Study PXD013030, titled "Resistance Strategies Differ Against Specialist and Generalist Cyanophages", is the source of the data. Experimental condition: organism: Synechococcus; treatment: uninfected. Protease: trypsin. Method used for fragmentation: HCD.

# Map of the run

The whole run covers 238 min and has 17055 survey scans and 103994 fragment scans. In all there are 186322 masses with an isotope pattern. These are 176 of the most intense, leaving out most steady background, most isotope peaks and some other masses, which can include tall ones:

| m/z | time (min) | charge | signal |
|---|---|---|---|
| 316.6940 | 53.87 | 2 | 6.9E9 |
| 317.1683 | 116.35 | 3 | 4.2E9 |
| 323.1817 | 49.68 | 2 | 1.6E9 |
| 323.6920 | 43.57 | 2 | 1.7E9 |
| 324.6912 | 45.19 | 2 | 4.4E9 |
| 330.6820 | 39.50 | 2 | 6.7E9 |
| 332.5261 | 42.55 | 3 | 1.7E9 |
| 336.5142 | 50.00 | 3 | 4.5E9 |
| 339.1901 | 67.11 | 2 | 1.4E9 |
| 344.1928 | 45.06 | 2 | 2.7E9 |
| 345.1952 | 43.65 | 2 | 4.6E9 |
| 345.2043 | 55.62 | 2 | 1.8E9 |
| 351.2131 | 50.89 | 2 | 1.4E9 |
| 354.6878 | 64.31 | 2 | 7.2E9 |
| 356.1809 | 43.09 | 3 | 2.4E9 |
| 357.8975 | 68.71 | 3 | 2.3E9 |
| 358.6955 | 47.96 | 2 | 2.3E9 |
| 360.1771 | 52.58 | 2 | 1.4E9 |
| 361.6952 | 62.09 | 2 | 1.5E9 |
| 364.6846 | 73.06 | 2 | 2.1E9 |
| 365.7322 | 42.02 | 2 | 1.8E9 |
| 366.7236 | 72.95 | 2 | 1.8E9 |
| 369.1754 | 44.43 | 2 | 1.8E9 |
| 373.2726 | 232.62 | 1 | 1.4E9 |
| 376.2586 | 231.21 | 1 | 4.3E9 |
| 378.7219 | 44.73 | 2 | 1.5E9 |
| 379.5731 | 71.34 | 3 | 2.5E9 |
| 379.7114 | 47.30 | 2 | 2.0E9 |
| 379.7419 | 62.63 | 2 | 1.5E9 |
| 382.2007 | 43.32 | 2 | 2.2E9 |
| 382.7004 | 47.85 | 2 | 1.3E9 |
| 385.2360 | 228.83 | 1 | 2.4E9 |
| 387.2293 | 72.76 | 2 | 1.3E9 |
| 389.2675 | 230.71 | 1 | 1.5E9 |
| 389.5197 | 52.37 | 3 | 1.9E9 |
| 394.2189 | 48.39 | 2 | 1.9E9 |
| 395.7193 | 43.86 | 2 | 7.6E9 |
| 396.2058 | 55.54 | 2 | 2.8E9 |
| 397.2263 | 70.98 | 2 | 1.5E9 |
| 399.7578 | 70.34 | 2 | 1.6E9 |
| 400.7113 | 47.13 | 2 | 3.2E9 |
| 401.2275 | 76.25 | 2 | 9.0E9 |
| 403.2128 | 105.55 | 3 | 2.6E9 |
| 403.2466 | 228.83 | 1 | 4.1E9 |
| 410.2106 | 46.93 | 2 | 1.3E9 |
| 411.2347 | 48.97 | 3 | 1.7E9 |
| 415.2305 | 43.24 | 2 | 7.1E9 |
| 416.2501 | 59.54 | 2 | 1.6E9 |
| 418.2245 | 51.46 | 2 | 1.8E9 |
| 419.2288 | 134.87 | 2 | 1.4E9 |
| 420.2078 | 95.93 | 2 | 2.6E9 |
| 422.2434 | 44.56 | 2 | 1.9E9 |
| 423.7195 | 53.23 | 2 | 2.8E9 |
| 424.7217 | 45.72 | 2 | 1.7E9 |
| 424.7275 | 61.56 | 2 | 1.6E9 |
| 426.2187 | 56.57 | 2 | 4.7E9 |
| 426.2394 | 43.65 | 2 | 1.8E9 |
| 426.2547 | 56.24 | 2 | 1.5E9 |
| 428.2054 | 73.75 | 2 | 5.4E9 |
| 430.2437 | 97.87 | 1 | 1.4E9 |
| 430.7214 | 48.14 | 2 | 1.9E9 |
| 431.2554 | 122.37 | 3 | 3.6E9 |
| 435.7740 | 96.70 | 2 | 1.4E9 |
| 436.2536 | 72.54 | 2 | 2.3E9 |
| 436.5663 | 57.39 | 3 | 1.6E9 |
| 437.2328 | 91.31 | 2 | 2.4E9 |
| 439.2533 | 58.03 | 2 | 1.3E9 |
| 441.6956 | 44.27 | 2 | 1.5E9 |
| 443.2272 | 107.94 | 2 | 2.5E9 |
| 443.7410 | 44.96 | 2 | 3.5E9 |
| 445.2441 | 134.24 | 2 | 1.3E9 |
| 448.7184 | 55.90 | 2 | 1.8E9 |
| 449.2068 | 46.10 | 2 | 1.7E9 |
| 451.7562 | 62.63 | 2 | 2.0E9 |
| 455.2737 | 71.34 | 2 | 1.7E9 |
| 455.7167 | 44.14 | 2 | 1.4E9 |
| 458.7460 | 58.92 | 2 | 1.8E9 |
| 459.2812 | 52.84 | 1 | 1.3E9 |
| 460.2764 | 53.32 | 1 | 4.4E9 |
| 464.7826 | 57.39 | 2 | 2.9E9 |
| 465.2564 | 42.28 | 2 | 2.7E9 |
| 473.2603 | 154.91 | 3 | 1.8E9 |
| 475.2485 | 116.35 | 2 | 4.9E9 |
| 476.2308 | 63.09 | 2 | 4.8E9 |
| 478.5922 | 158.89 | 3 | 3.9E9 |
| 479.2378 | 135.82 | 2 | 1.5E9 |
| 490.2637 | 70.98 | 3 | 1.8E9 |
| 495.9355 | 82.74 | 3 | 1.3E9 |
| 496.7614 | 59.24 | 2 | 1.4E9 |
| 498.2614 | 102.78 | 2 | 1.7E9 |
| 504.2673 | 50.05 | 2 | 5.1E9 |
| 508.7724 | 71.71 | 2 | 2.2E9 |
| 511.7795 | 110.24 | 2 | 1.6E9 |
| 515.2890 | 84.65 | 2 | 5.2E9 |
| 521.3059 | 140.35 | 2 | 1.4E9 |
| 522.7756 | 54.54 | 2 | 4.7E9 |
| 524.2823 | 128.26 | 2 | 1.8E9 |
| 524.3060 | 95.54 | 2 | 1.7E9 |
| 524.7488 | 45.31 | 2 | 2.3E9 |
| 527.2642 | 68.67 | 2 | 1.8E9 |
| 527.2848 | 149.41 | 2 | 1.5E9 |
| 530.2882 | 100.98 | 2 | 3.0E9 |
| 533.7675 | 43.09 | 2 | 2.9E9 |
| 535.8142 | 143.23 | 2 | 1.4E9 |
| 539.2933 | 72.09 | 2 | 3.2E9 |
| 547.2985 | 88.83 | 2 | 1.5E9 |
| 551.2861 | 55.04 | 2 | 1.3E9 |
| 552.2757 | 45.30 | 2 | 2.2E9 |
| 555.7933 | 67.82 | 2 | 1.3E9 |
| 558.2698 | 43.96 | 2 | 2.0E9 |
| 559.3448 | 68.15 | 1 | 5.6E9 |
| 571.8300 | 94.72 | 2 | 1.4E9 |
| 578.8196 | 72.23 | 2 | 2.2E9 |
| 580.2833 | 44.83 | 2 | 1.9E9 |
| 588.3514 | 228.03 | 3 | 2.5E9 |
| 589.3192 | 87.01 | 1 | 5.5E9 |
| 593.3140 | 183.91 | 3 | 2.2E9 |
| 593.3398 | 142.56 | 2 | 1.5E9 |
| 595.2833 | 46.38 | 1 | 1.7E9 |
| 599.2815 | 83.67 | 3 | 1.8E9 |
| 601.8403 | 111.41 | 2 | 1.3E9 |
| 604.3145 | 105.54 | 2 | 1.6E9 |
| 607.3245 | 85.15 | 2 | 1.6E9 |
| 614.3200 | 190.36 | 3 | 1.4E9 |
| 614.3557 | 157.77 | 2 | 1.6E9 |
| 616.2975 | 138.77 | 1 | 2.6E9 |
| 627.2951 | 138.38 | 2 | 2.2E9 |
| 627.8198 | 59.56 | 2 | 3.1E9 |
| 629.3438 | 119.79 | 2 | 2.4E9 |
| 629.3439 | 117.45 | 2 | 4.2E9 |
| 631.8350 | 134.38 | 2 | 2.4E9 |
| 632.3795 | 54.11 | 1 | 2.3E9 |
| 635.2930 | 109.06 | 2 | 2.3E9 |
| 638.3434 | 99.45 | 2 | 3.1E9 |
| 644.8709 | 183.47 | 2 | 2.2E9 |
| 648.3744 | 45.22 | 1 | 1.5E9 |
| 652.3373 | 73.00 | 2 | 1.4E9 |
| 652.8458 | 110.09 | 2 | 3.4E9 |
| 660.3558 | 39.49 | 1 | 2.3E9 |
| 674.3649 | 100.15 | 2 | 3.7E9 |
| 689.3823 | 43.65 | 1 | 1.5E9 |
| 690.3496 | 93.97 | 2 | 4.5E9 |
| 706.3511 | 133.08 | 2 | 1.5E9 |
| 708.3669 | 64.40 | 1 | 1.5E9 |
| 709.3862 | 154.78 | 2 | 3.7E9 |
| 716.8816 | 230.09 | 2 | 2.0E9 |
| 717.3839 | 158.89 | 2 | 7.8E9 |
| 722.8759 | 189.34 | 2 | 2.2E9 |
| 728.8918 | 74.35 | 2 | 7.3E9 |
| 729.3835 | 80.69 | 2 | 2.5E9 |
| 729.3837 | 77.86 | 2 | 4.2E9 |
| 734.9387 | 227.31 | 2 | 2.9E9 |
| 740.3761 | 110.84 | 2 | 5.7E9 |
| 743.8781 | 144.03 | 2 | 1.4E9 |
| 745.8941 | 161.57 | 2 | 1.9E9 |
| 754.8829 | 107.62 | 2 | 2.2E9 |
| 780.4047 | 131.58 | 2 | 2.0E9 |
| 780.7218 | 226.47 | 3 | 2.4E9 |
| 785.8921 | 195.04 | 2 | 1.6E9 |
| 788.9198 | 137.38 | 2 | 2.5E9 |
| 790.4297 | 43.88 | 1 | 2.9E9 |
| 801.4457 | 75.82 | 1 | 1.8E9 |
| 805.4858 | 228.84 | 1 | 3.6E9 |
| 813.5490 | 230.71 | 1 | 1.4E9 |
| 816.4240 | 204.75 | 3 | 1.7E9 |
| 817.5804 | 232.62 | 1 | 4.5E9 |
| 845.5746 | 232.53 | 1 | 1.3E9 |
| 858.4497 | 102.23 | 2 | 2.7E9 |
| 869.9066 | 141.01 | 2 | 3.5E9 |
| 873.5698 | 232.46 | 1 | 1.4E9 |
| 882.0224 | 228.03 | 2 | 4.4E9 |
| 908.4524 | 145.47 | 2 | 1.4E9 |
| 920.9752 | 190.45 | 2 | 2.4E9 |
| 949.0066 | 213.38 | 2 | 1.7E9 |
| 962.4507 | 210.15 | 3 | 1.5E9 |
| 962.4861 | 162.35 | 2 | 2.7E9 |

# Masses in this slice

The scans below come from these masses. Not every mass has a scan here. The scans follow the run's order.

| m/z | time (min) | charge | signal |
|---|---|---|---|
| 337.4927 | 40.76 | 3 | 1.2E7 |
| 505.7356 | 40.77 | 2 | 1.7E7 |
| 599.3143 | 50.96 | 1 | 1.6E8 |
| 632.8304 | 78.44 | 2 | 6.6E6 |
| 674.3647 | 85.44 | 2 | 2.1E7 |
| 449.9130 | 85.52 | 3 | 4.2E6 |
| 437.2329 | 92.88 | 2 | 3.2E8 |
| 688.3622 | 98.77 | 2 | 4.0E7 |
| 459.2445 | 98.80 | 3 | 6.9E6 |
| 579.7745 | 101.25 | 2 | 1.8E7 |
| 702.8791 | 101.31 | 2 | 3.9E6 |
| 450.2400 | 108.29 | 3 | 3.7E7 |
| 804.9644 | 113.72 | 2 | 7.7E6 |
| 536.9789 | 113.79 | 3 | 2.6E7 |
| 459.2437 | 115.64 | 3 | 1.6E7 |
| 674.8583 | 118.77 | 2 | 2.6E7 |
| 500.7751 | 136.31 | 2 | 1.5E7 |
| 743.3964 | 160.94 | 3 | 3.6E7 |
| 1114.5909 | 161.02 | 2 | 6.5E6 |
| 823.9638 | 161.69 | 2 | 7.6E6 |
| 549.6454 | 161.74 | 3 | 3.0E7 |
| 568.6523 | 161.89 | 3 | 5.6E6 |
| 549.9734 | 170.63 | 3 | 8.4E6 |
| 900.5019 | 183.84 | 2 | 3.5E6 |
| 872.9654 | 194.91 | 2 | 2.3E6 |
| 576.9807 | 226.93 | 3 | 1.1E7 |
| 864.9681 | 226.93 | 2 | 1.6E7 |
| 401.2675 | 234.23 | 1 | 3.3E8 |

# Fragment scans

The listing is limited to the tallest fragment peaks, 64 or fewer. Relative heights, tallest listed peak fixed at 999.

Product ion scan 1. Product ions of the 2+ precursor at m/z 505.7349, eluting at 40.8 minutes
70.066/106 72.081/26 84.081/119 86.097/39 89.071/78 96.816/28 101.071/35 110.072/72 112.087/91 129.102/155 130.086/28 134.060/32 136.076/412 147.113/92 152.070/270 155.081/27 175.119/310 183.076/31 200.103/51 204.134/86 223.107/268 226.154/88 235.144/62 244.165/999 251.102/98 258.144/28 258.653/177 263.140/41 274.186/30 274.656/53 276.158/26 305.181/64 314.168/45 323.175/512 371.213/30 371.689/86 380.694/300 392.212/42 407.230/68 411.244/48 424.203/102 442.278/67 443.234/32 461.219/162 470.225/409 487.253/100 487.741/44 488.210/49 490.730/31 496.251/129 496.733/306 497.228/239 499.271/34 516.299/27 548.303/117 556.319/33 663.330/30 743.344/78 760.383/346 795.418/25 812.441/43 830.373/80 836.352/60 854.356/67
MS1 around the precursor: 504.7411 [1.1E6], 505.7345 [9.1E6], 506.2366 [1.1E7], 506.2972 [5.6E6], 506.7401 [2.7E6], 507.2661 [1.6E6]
Explained peaks: {"y5 2+": 323.18, "imm(Y)": 136.08, "y1": 175.12, "prec-H2O 2+": 496.73, "a2": 223.11, "y4 2+": 258.65, "y7 2+": 424.20, "b2": 251.10, "imm(R-NH3)": 112.09, "y7-NH3": 830.37, "y6-NH3": 743.34, "b7": 836.35, "y5-H2O 2+": 314.17, "imm(Q)": 101.07, "y4-NH3": 499.27, "y3-NH3": 371.21, "y4": 516.30}
Putative peptide: YSDEQGRR
Estimated confidence: 98%

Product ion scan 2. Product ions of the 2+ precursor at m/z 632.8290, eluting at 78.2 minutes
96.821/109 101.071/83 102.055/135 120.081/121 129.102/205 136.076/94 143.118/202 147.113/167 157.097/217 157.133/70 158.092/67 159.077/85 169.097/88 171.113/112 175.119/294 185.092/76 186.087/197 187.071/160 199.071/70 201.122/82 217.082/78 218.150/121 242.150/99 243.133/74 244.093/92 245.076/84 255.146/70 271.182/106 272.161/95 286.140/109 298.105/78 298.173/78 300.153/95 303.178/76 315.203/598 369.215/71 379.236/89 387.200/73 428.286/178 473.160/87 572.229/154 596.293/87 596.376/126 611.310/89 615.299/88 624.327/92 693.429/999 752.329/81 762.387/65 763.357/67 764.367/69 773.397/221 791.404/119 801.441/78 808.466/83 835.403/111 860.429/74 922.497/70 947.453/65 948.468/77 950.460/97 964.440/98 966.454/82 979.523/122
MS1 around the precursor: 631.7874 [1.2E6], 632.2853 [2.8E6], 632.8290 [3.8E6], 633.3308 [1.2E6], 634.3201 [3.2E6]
Explained peaks: {"y7": 693.43, "y3": 315.20, "b2": 157.10, "a2": 129.10, "y4": 428.29, "y1": 147.11, "GE internal": 187.07, "b6": 572.23, "imm(E)": 102.06, "y6": 596.38, "y10": 979.52, "y2": 218.15, "b3": 286.14, "b10": 950.46, "GEG internal": 244.09, "PPAL internal": 379.24, "PA internal": 169.10, "GE-CO internal": 159.08, "y2-NH3": 201.12, "y3-NH3": 298.17, "y9": 922.50}
Putative peptide: VGEGNDPPALPAK
Estimated confidence: 99%

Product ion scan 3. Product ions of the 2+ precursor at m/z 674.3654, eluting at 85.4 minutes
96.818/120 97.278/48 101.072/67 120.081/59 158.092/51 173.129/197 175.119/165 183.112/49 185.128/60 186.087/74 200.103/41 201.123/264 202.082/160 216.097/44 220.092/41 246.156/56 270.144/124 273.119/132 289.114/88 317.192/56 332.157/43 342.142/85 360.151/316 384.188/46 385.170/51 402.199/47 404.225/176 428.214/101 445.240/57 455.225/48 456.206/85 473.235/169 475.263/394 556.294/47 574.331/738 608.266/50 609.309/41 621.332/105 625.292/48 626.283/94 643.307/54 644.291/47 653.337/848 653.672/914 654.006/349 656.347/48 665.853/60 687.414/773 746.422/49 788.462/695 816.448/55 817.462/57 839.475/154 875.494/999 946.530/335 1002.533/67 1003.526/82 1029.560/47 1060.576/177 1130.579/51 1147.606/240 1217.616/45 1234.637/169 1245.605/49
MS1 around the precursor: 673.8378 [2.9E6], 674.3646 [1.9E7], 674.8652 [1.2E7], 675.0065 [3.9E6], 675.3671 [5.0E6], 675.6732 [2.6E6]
Explained peaks: {"y9": 875.49, "y7": 687.41, "y6": 574.33, "y8": 788.46, "y5": 475.26, "y10": 946.53, "SSNA internal": 360.15, "b2": 201.12, "y12": 1147.61, "a2": 173.13, "y11": 1060.58, "y4": 404.23, "y13": 1234.64, "b5": 473.24, "y1": 175.12, "SN internal": 202.08, "SNA internal": 273.12, "b3-H2O": 270.14, "SSN internal": 289.11, "b5-NH3": 456.21, "NA internal": 186.09, "prec-NH3 2+": 665.85, "a5": 445.24, "y3": 317.19, "y2": 246.16, "b7-H2O": 643.31, "y1-NH3": 158.09, "b4-NH3": 385.17, "y12-NH3": 1130.58, "b2-H2O": 183.11, "b5-H2O": 455.23, "b7-NH3": 644.29, "b4": 402.20, "b4-H2O": 384.19, "y13-NH3": 1217.62, "y13-NH3 2+": 609.31}
Putative peptide: ISSNASTIVASAAR
Estimated confidence: 99%

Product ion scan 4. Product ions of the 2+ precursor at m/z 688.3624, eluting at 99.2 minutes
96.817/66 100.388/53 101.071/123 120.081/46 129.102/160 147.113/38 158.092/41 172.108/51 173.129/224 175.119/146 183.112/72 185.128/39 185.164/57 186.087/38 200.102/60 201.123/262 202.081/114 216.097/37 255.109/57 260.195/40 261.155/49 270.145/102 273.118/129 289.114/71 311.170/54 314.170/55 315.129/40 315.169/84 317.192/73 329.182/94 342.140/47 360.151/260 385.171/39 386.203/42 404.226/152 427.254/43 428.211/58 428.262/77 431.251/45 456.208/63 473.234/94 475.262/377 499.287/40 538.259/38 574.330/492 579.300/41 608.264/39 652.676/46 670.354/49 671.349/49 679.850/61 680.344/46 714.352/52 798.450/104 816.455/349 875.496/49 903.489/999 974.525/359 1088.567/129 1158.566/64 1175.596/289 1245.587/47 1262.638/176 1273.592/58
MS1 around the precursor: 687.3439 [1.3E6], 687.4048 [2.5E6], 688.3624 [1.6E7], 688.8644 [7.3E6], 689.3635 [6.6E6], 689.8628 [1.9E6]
Against scan 3, the neutral mass is about 27.99 Da heavier. Shared peaks include that scan's b2, b5, y1, y3, y4, y5 and y6. Moved by the same mass: scan 3's y8 to 816.46, y9 to 903.49, y10 to 974.53, y11 to 1088.57, y12 to 1175.60.
Explained peaks: {"y9": 903.49, "y6": 574.33, "y5": 475.26, "y10": 974.53, "y8": 816.46, "y12": 1175.60, "b2": 201.12, "SSNA internal": 360.15, "a2": 173.13, "y13": 1262.64, "y4": 404.23, "y1": 175.12, "SNA internal": 273.12, "y11": 1088.57, "SN internal": 202.08, "y8-H2O": 798.45, "b3-H2O": 270.15, "VASA internal": 329.18, "b5": 473.23, "y3": 317.19, "b2-H2O": 183.11, "SSN internal": 289.11, "y12-NH3": 1158.57, "b5-NH3": 456.21, "prec-NH3 2+": 679.85, "SNA-H2O internal": 255.11, "y12-H2O 2+": 579.30, "y1-NH3": 158.09, "b4-NH3": 385.17, "NA internal": 186.09}
Putative peptide: ISSNAST(fo)IVASAAR
Estimated confidence: 85%

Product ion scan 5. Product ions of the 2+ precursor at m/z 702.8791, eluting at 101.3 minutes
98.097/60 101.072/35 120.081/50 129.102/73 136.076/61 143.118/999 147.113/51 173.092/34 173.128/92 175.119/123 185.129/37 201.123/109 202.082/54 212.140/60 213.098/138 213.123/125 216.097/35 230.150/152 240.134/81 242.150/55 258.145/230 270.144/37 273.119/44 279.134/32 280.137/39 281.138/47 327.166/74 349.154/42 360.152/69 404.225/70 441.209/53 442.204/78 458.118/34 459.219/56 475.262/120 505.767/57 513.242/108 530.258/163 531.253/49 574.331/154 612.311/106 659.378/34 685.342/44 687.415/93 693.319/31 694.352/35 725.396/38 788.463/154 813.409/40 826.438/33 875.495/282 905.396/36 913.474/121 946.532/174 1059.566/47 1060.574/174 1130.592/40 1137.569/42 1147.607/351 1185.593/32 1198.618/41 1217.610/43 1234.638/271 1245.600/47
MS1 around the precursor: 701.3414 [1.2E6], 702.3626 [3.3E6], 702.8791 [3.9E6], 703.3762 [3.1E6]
Against scan 3, the neutral mass is about 57.03 Da heavier. Shared peaks include scan 3's y6, y7, y8, y9, y10, y11, y12 and y13. Moved by the same mass: that scan's b2 to 258.15, b4 to 459.22, b5 to 530.26.
Explained peaks: {"a1": 143.12, "y12": 1147.61, "y9": 875.50, "y13": 1234.64, "b2": 258.15, "y10": 946.53, "y11": 1060.57, "b5": 530.26, "y8": 788.46, "y6": 574.33, "a2": 230.15, "y1": 175.12, "y5": 475.26, "y7": 687.42, "b2-H2O": 240.13, "b3-H2O": 327.17, "y4": 404.23, "SSNA internal": 360.15, "b4": 459.22, "SN internal": 202.08, "b4-H2O": 441.21, "SNA internal": 273.12, "y13-NH3": 1217.61, "b8-H2O": 813.41}
Putative peptide: (cam)-ISSNASTIVASAAR
Estimated confidence: 85%

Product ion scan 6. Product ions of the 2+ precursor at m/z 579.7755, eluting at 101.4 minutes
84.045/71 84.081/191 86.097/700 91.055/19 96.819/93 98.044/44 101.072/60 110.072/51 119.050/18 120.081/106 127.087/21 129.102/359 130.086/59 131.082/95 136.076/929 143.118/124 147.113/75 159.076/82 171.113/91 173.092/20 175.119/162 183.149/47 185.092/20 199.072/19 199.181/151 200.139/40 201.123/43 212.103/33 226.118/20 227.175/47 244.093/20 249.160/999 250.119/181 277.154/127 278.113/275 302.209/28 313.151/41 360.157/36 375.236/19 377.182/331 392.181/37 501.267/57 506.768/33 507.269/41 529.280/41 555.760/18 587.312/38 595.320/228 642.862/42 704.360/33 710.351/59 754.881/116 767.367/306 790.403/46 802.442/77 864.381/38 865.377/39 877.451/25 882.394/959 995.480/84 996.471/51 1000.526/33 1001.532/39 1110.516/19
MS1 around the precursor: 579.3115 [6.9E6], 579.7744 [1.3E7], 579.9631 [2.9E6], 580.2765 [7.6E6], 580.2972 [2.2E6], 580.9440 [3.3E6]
Explained peaks: {"a2": 249.16, "y8": 882.39, "imm(Y)": 136.08, "imm(L/I)": 86.10, "y7": 767.37, "y5": 595.32, "y1": 175.12, "b2": 277.15, "y9": 995.48, "y6": 710.35, "SL internal": 201.12, "y8-H2O": 864.38, "b3": 392.18, "y3": 375.24}
Putative peptide: YIDGN(deam)GYSLR
Estimated confidence: 99%

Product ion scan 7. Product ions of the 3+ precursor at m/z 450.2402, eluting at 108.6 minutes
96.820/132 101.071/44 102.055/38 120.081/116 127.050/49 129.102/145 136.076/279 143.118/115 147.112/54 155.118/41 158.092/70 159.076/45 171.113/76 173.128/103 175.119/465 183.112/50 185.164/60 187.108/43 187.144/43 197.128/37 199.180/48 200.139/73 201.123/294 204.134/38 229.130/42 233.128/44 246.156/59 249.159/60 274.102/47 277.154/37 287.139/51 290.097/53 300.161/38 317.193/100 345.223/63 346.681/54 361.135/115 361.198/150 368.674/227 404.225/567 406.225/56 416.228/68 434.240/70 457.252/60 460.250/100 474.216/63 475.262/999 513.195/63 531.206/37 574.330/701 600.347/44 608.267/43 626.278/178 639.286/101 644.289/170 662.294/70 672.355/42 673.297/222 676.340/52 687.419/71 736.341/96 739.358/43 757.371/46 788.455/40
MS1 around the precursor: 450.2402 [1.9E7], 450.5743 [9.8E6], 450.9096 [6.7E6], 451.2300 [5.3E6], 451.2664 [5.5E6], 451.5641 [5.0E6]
Relative to scan 3, the neutral mass is about 0.98 Da heavier. Recurring here: that scan's y1, y2, y3, y4, y5, y6, y7 and y8. Moved by the same mass: that scan's b5 to 474.22.
Explained peaks: {"y5": 475.26, "y6": 574.33, "y4": 404.23, "y1": 175.12, "b2": 201.12, "b7-H2O": 644.29, "SSN(deam)A internal": 361.14, "VA-CO internal": 143.12, "a2": 173.13, "y3": 317.19, "VA internal": 171.11, "y7": 687.42, "y1-NH3": 158.09, "b7": 662.29, "b5": 474.22, "y5-H2O": 457.25, "y2": 246.16, "SSN(deam) internal": 290.10, "b2-H2O": 183.11, "SN(deam)A internal": 274.10, "b8-H2O": 757.37, "AS internal": 159.08, "y2-NH3": 229.13, "y8": 788.46}
Putative peptide: ISSN(deam)ASTIVASAAR
Estimated confidence: 95%

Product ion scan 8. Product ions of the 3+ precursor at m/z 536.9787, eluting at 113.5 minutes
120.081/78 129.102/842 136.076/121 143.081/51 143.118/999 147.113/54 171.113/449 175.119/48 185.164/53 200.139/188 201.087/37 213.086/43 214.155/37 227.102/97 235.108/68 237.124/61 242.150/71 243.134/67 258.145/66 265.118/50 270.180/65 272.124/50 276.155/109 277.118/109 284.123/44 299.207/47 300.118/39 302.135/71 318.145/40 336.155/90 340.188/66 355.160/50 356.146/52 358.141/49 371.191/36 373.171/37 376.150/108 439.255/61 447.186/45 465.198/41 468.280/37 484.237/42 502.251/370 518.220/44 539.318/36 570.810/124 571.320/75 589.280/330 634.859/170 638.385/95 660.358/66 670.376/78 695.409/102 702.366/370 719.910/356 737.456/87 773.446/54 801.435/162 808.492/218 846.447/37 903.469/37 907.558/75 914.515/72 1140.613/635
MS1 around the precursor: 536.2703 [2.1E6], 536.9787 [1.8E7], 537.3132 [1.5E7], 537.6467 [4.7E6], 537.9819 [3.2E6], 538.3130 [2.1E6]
Explained peaks: {"a2": 143.12, "y1-H2O": 129.10, "y10": 1140.61, "b2": 171.11, "y6": 702.37, "y4": 502.25, "y13 2+": 719.91, "y5": 589.28, "b8": 808.49, "AK internal": 200.14, "y11 2+": 634.86, "y7": 801.44, "y10 2+": 570.81, "y2": 276.16, "b7": 695.41, "PE internal": 227.10, "y12 2+": 670.38, "b9": 907.56, "y8": 914.52, "EI internal": 243.13, "PEI internal": 340.19, "y2-H2O": 258.15, "b3": 270.18, "PEIV internal": 439.26, "y1": 147.11, "PEE internal": 356.15, "VAK internal": 299.21, "y4-H2O": 484.24, "KPEI internal": 468.28}
Putative peptide: AVVAKPEIVLSPEEK
Estimated confidence: 99%

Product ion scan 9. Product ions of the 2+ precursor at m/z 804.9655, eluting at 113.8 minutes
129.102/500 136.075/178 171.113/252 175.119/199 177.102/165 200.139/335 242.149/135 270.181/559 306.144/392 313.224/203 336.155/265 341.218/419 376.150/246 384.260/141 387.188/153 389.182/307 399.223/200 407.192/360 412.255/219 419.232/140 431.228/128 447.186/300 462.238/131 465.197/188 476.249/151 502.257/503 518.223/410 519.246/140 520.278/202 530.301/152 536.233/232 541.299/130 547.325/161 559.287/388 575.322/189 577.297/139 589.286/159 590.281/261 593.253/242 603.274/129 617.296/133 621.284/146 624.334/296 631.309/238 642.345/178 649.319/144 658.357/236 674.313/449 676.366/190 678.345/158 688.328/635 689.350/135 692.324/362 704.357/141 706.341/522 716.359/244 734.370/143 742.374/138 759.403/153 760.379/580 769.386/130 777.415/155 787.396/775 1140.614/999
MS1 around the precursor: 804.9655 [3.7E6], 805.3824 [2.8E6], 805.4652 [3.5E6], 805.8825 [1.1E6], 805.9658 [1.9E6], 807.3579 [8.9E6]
Same neutral mass as scan 8, in a different charge state and at about the same time. Recurring here: scan 8's b2, b3, y5 and y10.
Explained peaks: {"y10": 1140.61, "b3": 270.18, "y1-H2O": 129.10, "b4": 341.22, "b2": 171.11, "a4": 313.22, "y5": 589.29, "y3-H2O": 387.19}
Putative peptide: AVVAKPEIVLSPEEK
Estimated confidence: 90%

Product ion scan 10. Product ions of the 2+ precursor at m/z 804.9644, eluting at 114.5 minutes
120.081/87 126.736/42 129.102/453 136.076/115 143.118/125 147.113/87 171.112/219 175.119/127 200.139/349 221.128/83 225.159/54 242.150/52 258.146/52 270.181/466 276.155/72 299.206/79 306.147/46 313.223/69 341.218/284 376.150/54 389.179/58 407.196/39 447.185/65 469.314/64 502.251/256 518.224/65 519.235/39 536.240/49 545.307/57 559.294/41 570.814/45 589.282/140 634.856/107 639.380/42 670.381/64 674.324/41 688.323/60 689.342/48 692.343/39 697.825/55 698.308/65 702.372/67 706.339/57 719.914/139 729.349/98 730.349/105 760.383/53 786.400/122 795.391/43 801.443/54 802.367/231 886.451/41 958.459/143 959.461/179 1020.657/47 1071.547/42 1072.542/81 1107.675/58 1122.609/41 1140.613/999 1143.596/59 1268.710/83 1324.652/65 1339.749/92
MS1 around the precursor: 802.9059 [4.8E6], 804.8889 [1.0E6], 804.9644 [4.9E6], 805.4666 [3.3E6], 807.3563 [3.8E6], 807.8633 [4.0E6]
The same neutral mass as scan 8, at another charge. Shared peaks include scan 8's y5, y6, y7, y10, y10 2+, y11 2+, y12 2+ and y13 2+.
Explained peaks: {"y10": 1140.61, "b3": 270.18, "y1-H2O": 129.10, "AK internal": 200.14, "b4": 341.22, "y4": 502.25, "b2": 171.11, "y5": 589.28, "y13 2+": 719.91, "a2": 143.12, "y11 2+": 634.86, "y12": 1339.75, "y1": 147.11, "y11": 1268.71, "VAK internal": 299.21, "y2": 276.16, "a4": 313.22, "y6": 702.37, "y12 2+": 670.38, "b5": 469.31, "b11": 1107.68, "y7": 801.44, "y2-H2O": 258.15, "y10 2+": 570.81, "y10-H2O": 1122.61}
Putative peptide: AVVAKPEIVLSPEEK
Estimated confidence: 99%

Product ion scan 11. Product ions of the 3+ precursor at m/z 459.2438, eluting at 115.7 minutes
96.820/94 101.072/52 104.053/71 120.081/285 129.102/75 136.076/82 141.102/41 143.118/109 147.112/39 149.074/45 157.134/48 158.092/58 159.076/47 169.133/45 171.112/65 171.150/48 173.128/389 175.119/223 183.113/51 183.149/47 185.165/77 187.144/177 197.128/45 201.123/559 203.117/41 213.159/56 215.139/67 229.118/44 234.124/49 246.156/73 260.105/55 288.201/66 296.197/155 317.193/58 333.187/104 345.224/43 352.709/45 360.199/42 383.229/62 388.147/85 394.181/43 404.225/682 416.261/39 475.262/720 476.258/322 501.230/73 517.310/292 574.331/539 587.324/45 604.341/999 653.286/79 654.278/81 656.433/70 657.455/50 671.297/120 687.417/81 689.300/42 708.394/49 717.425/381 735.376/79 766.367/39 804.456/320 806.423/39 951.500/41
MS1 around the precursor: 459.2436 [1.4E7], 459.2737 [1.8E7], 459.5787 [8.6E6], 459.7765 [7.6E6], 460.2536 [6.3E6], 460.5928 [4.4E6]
Same neutral mass as scan 4, in a different charge state, but 16 min later. A modification may sit on another residue here, which would move the fragments between the two sites. Recurring here: that scan's b2, y1, y3, y4, y5 and y6.
Explained peaks: {"y5": 475.26, "y4": 404.23, "b2": 201.12, "y6": 574.33, "a2": 173.13, "y1": 175.12, "TI-CO internal": 187.14, "b7-H2O": 671.30, "VA-CO internal": 143.12, "SS(fo)NA internal": 388.15, "y7": 687.42, "IV-CO internal": 185.17, "y2": 246.16, "b5": 501.23, "TI internal": 215.14, "VA internal": 171.11, "y3": 317.19, "y1-NH3": 158.09, "IV internal": 213.16, "b2-H2O": 183.11, "AS internal": 159.08, "TI-H2O internal": 197.13}
Putative peptide: ISS(fo)NASTIVASAAR
Estimated confidence: 60%
Competing matches: IS(fo)SNASTIVASAAR, probability 10%; ISSNAS(fo)TIVASAAR, probability 5%
Too few site-determining ions to place the modification firmly.

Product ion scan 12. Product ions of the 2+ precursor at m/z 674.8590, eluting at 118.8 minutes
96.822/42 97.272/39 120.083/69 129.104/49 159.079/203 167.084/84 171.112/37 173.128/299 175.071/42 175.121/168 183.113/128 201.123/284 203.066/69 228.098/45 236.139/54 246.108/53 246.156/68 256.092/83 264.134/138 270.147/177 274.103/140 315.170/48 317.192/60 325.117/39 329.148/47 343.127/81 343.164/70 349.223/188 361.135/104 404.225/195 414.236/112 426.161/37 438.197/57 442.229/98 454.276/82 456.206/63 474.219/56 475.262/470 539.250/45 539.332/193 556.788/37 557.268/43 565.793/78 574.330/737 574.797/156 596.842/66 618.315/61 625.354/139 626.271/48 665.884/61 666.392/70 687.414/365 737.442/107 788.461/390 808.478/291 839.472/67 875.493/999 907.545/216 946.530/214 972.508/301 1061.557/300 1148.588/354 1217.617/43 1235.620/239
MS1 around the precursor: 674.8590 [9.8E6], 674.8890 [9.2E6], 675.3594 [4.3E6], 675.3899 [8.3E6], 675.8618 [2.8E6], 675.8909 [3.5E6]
Same neutral mass as scan 7, at another charge, but 10 min later. The peaks in common include that scan's y1, y2, y3, y4, y5, y6, y7 and y8.
Explained peaks: {"y9": 875.49, "y6": 574.33, "y5": 475.26, "y8": 788.46, "y7": 687.41, "y12": 1148.59, "y11": 1061.56, "a2": 173.13, "b2": 201.12, "y13": 1235.62, "y10": 946.53, "y4": 404.23, "b3-H2O": 270.15, "y1": 175.12, "y12 2+": 574.80, "SN(deam)A internal": 274.10, "b2-H2O": 183.11, "SSN(deam)A internal": 361.14, "SN(deam)A-H2O internal": 256.09, "y12-H2O 2+": 565.79, "SN(deam) internal": 203.07, "y2": 246.16, "b5-H2O": 456.21, "y13 2+": 618.32, "y3": 317.19, "b5": 474.22, "y13-H2O": 1217.62, "SS internal": 175.07, "VA internal": 171.11}
Putative peptide: ISSN(deam)ASTIVASAAR
Estimated confidence: 99%

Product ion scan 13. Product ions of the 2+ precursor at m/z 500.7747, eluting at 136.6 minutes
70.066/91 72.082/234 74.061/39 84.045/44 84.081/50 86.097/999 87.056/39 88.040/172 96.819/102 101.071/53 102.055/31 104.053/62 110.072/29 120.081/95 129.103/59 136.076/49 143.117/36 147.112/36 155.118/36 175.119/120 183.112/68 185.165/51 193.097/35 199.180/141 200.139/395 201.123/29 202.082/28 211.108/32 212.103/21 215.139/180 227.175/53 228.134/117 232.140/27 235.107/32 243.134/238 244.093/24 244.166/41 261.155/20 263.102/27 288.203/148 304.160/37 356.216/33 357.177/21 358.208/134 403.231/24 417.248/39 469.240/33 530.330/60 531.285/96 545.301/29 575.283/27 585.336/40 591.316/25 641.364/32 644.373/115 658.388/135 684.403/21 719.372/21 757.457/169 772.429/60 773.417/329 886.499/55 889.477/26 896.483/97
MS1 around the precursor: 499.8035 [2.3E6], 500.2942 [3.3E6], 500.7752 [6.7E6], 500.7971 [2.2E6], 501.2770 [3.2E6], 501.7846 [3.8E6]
Explained peaks: {"imm(L/I)": 86.10, "a2": 200.14, "y6": 773.42, "LE internal": 243.13, "LE-CO internal": 215.14, "imm(D)": 88.04, "LL-CO internal": 199.18, "y5": 658.39, "y1": 175.12, "b2": 228.13, "y4": 530.33, "y7": 886.50, "LL internal": 227.18, "imm(Q)": 101.07, "imm(E-H2O)": 84.05, "y3": 417.25, "a1": 87.06, "y2": 304.16, "LLE internal": 356.22, "b2-NH3": 211.11, "y5-NH3": 641.36, "imm(E)": 102.06, "DQ internal": 244.09, "LDQ internal": 357.18}
Putative peptide: NLDQLLER
Estimated confidence: 99%

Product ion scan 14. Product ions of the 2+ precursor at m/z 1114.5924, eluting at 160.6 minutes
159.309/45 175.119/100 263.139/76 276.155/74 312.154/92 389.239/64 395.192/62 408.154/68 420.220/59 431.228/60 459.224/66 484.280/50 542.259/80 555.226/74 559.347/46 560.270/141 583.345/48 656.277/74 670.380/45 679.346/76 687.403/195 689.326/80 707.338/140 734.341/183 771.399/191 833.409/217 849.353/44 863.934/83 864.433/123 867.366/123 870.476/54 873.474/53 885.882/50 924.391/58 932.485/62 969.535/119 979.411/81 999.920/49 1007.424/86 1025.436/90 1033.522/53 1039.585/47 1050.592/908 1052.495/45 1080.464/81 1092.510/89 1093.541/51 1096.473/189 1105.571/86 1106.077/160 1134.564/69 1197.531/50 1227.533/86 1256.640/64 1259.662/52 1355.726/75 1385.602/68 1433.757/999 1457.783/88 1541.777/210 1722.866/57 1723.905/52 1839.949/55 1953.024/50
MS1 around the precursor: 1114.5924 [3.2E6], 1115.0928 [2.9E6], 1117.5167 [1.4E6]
Explained peaks: {"b15": 1541.78, "y6": 687.40, "b7": 771.40, "prec-NH3 2+": 1106.08, "y17-NH3 2+": 864.43, "b9": 969.54, "y14": 1457.78, "prec-H2O 2+": 1105.57, "b17 2+": 863.93, "b13": 1355.73, "y2": 276.16, "y3": 389.24, "b12": 1256.64, "b18": 1839.95, "b8": 870.48, "y8": 873.47, "y12": 1259.66, "b19": 1953.02, "b4": 484.28, "y5": 559.35, "y6-NH3": 670.38}
Putative peptide: RDVLATDVVTGEVADQGLIEK
Estimated confidence: 99%

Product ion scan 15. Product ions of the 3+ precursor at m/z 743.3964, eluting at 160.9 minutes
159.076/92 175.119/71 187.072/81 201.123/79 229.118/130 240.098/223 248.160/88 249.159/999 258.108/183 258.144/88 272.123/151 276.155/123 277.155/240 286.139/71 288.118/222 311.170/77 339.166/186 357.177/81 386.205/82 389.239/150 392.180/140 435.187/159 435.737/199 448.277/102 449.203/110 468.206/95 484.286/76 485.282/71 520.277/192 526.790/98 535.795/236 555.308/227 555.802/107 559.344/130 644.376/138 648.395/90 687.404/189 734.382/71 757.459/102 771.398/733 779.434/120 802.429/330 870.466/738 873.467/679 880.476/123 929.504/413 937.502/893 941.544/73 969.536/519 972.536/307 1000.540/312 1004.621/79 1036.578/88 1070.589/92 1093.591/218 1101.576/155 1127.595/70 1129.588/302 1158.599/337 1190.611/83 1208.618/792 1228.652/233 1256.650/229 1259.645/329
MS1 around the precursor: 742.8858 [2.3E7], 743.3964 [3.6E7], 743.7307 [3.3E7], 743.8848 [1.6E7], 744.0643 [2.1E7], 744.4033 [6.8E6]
Same neutral mass as scan 14, in a different charge state and at about the same time. Shared peaks include scan 14's b9, b12, y2, y3, y5, y6, y8 and y12.
Explained peaks: {"b8": 870.47, "b7": 771.40, "y8": 873.47, "b9": 969.54, "y11": 1158.60, "y7": 802.43, "y12": 1259.65, "y9": 972.54, "b10 2+": 535.80, "a12": 1228.65, "b12": 1256.65, "ATD internal": 288.12, "b8 2+": 435.74, "y6": 687.40, "y10": 1101.58, "y3": 389.24, "EV internal": 229.12, "y5": 559.34, "y2": 276.16, "b10-H2O 2+": 526.79, "TG internal": 159.08, "b10": 1070.59, "y2-H2O": 258.14, "b7 2+": 386.21, "GEVA internal": 357.18, "GE internal": 187.07, "VT internal": 201.12, "b4": 484.29, "a9": 941.54, "GEV internal": 286.14, "b11": 1127.60}
Putative peptide: RDVLATDVVTGEVADQGLIEK
Estimated confidence: 99%
Probable co-eluting peptide: YIDGVGTMSLSITK/2 at m/z 742.89, with y2 248.16, b2 277.16, b3 392.18, y4 448.28, b4 449.20, y6 648.40, y7 779.43, y8 880.48, y9 937.50, y11 1093.59, y12 1208.62

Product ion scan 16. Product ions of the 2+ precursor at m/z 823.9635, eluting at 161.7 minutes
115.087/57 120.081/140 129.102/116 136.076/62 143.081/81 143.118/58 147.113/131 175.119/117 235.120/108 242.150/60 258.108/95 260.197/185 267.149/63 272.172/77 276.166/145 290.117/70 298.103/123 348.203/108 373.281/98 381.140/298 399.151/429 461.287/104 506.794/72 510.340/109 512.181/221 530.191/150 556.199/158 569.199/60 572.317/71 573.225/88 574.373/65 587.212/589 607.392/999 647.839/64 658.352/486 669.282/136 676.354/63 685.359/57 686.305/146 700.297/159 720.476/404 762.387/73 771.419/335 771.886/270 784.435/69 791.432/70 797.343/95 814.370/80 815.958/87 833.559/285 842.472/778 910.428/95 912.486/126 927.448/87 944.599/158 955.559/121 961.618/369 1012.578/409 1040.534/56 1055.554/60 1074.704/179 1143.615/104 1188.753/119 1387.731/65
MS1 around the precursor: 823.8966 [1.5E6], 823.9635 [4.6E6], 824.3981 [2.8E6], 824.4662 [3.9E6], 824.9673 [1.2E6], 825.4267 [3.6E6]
Explained peaks: {"y5": 607.39, "y6": 720.48, "y8": 961.62, "y7": 833.56, "y2": 260.20, "y9": 1074.70, "b6-NH3": 556.20, "y8-NH3": 944.60, "b7": 686.31, "b7-NH3": 669.28, "y1": 147.11, "y10": 1188.75, "y1-H2O": 129.10, "y4": 510.34, "LPH internal": 348.20, "ILPH internal": 461.29, "y3": 373.28, "b8-NH3": 797.34, "b9-NH3": 910.43, "b3": 258.11, "b6": 573.23, "b9": 927.45, "b2": 143.08, "b8": 814.37, "b13": 1387.73, "a2": 115.09, "b13-H2O 2+": 685.36, "b10": 1040.53}
Putative peptide: AADSNNLQILPHILK
Estimated confidence: 99%

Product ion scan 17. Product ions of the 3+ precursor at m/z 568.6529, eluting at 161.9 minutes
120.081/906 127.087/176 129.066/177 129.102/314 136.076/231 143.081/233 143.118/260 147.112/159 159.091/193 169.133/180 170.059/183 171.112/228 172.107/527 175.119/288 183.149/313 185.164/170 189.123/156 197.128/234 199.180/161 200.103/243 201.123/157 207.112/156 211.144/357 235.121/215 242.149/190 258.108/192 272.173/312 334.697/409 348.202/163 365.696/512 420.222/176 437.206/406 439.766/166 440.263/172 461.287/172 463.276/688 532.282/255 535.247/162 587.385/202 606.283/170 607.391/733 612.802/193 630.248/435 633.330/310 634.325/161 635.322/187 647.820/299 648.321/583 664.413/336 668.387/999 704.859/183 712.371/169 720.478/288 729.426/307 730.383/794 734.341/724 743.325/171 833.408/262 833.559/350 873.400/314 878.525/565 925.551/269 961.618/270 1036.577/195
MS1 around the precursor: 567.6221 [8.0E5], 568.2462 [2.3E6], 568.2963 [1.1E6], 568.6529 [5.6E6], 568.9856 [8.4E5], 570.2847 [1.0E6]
Against scan 16, this peptide measures about 57.02 Da heavier. Shared peaks include that scan's y1, y5, y6, y7 and y8. Shifted by that mass: scan 16's b2 to 200.10, b6 to 630.25, b7 to 743.33.
Explained peaks: {"y5": 607.39, "a2": 172.11, "b6": 630.25, "y7": 833.56, "y1-H2O": 129.10, "y6": 720.48, "y8": 961.62, "b2": 200.10, "b1": 129.07, "b7": 743.33, "y1": 147.11}
Putative peptide: (cam)-AADSNNLQILPHILK
Estimated confidence: 55%

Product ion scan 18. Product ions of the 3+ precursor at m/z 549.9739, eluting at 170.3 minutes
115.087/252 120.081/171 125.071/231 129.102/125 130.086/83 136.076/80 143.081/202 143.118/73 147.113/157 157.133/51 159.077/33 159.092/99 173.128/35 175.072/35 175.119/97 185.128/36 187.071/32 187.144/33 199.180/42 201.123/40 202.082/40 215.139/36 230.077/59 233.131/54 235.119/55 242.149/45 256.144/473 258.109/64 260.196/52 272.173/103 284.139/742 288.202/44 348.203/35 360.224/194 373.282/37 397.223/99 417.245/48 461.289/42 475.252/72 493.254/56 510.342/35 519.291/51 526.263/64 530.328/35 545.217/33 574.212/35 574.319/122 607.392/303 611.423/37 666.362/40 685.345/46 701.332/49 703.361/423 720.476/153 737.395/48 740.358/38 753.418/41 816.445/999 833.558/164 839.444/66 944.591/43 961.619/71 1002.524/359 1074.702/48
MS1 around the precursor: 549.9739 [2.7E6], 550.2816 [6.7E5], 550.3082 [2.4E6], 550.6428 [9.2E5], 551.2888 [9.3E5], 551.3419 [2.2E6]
Compared with scan 16, this peptide measures about 0.99 Da heavier. Shared peaks include that scan's y2, y3, y4, y5, y6, y7, y8 and y9. Moved by the same mass: that scan's b6 to 574.21.
Explained peaks: {"y5": 607.39, "a2": 115.09, "b2-H2O": 125.07, "b2": 143.08, "y7": 833.56, "y1": 147.11, "y6": 720.48, "y1-H2O": 129.10, "y1-NH3": 130.09, "y8": 961.62, "b3": 258.11, "y2": 260.20, "y9": 1074.70, "y8-NH3": 944.59, "ILPH internal": 461.29, "y13 2+": 753.42, "y3": 373.28, "LPH internal": 348.20, "y4": 510.34, "b6": 574.21, "y3 2+": 187.14}
Putative peptide: AADSNN(deam)LQILPHILK
Estimated confidence: 50%
Competing matches: AADSN(deam)NLQILPHILK, probability 45%
Too few site-determining ions to place the modification firmly.

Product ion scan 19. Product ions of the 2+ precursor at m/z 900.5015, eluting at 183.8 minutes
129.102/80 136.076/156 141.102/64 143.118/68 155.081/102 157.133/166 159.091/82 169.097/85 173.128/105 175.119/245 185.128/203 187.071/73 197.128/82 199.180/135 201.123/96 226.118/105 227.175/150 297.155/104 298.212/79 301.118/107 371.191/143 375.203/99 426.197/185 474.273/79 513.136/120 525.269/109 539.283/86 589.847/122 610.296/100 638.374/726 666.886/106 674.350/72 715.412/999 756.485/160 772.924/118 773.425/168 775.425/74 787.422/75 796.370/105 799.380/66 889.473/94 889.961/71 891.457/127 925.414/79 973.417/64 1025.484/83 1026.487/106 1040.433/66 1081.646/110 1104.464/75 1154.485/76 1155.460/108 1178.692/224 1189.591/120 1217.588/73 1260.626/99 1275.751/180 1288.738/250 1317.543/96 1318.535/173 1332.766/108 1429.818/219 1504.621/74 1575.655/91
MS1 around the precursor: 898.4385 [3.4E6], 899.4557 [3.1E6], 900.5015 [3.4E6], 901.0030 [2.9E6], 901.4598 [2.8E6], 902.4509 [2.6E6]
Explained peaks: {"y15 2+": 715.41, "y13 2+": 638.37, "y1": 175.12, "y12": 1178.69, "y15": 1429.82, "b2": 185.13, "y13": 1275.75, "y16 2+ isotope": 773.43, "a2": 157.13, "b4": 371.19, "y12 2+": 589.85, "y16 2+": 772.92, "y11": 1081.65, "b6": 525.27, "y14": 1332.77, "y14 2+": 666.89, "PG internal": 155.08, "AD internal": 187.07}
Putative peptide: ALADPGPPPLDGAGLVALR
Estimated confidence: 99%

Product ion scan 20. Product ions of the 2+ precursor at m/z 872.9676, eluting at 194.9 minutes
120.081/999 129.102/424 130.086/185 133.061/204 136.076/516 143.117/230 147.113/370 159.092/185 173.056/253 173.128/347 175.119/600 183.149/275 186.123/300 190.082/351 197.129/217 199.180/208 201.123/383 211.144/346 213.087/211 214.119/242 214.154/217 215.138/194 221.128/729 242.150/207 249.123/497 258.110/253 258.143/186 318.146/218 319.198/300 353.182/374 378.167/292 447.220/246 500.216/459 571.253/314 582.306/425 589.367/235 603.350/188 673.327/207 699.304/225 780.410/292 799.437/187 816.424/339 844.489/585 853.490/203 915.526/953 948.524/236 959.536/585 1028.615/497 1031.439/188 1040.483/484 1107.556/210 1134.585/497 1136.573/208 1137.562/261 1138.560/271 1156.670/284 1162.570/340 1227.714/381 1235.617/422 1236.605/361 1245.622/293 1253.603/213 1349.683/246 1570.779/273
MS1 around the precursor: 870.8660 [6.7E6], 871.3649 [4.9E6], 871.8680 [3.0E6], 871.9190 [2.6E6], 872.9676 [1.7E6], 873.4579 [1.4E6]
Explained peaks: {"y10": 915.53, "y9": 844.49, "y11": 1028.62, "b4-H2O": 500.22, "y1-H2O": 129.10, "y13": 1227.71, "b3-H2O": 353.18, "y1": 147.11, "b5-H2O": 571.25, "y3": 319.20, "y12": 1156.67, "b2": 258.11, "b6-H2O": 699.30, "IAG internal": 242.15, "y6": 603.35, "y16-H2O 2+": 799.44, "y1-NH3": 130.09}
Putative peptide: EQLM(ox)AQIAGAINAVATK
Estimated confidence: 99%

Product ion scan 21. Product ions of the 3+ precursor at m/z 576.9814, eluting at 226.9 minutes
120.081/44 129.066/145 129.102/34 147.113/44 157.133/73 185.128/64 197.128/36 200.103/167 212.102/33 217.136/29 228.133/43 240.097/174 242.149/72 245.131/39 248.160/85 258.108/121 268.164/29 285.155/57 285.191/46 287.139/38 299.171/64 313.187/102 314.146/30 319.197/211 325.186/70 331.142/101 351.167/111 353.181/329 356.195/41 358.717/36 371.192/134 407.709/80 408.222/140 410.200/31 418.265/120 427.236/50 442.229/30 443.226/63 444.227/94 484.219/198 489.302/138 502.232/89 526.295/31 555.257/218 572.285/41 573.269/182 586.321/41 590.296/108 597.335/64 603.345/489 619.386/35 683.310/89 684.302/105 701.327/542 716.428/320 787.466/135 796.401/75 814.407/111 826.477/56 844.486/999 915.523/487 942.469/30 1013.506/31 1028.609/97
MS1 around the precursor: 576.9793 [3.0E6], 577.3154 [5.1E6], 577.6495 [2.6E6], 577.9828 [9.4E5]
Compared with scan 20, this peptide measures about 16.00 Da lighter. The peaks in common include scan 20's b2, y1, y3, y6, y9, y10 and y11.
Explained peaks: {"y9": 844.49, "b6": 701.33, "y6": 603.35, "y10": 915.52, "b3-H2O": 353.18, "y7": 716.43, "b5-H2O": 555.26, "y3": 319.20, "b4-H2O": 484.22, "b5": 573.27, "b2-H2O": 240.10, "AQ internal": 200.10, "AG internal": 129.07, "y5": 489.30, "y8": 787.47, "b3": 371.19, "b2": 258.11, "y4": 418.27, "b7": 814.41, "b6-NH3": 684.30, "AQI internal": 313.19, "MAQ internal": 331.14, "y11": 1028.61, "QLMA internal": 444.23, "b4": 502.23, "b6-H2O": 683.31, "y2": 248.16, "b7-H2O": 796.40, "IA-CO internal": 157.13, "QL internal": 242.15, "IA internal": 185.13, "AIN internal": 299.17, "NAV internal": 285.16, "y9-H2O": 826.48, "y1": 147.11, "IN internal": 228.13, "y6-NH3": 586.32, "GAIN internal": 356.20, "LM internal": 245.13, "y7 2+": 358.72, "y1-H2O": 129.10, "b10": 1013.51, "b9": 942.47, "LM-CO internal": 217.14}
Putative peptide: EQLMAQIAGAINAVATK
Estimated confidence: 99%

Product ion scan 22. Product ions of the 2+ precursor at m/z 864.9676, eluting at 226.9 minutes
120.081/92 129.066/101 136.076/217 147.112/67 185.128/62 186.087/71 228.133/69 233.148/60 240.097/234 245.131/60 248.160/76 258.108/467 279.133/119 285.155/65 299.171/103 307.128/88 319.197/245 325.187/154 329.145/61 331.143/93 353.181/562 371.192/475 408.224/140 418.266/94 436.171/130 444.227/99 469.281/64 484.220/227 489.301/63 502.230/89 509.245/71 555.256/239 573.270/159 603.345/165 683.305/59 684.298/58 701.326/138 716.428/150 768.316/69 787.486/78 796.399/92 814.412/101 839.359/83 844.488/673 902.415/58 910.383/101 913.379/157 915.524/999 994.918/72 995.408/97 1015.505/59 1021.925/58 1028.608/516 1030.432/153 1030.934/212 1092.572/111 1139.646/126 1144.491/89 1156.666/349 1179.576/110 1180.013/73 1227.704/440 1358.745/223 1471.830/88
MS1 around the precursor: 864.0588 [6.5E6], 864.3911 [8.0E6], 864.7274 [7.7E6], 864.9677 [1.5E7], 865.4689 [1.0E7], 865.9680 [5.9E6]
Same neutral mass as scan 21, at another charge and at about the same time. The peaks in common include scan 21's y3, y4, y5, y6, y7, y9, y10 and y11.
Explained peaks: {"y10": 915.52, "y9": 844.49, "b3-H2O": 353.18, "y11": 1028.61, "b3": 371.19, "b2": 258.11, "y13": 1227.70, "y12": 1156.67, "y3": 319.20, "b5-H2O": 555.26, "b2-H2O": 240.10, "b4-H2O": 484.22, "y14": 1358.75, "y6": 603.35, "b5": 573.27, "y7": 716.43, "b6": 701.33, "y12-NH3": 1139.65, "AIN internal": 299.17, "AG internal": 129.07, "b7": 814.41, "QLMA internal": 444.23, "y4": 418.27, "MAQ internal": 331.14, "b7-H2O": 796.40, "b4": 502.23, "y15": 1471.83, "y2": 248.16, "NA internal": 186.09, "IN internal": 228.13, "y1": 147.11, "NAV internal": 285.16, "y5": 489.30, "IA internal": 185.13, "LM internal": 245.13, "b6-NH3": 684.30}
Putative peptide: EQLMAQIAGAINAVATK
Estimated confidence: 99%

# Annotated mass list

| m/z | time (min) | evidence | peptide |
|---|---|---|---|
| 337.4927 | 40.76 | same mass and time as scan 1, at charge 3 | YSDEQGRR |
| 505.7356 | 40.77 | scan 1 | YSDEQGRR |
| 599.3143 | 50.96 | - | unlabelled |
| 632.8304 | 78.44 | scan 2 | VGEGNDPPALPAK |
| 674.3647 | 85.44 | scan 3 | ISSNASTIVASAAR |
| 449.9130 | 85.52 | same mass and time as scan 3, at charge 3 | ISSNASTIVASAAR |
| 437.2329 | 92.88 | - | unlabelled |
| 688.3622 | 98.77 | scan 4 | ISSNAST(fo)IVASAAR |
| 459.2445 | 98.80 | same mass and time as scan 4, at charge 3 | ISSNAST(fo)IVASAAR |
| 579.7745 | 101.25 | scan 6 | YIDGN(deam)GYSLR |
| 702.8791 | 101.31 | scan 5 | (cam)-ISSNASTIVASAAR |
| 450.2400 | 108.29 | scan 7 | ISSN(deam)ASTIVASAAR |
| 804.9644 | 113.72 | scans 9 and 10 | AVVAKPEIVLSPEEK |
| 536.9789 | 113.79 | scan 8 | AVVAKPEIVLSPEEK |
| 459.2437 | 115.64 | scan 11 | ISS(fo)NASTIVASAAR (uncertain) |
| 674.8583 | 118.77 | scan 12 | ISSN(deam)ASTIVASAAR |
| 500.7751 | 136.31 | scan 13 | NLDQLLER |
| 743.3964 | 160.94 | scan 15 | RDVLATDVVTGEVADQGLIEK |
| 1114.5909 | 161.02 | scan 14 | RDVLATDVVTGEVADQGLIEK |
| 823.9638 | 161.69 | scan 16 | AADSNNLQILPHILK |
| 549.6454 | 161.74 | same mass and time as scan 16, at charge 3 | AADSNNLQILPHILK |
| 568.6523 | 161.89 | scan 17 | (cam)-AADSNNLQILPHILK (uncertain) |
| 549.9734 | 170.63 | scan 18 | AADSNN(deam)LQILPHILK (site uncertain) |
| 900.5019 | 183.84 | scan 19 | ALADPGPPPLDGAGLVALR |
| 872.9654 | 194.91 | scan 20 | EQLM(ox)AQIAGAINAVATK |
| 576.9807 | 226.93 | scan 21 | EQLMAQIAGAINAVATK |
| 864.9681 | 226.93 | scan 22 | EQLMAQIAGAINAVATK |
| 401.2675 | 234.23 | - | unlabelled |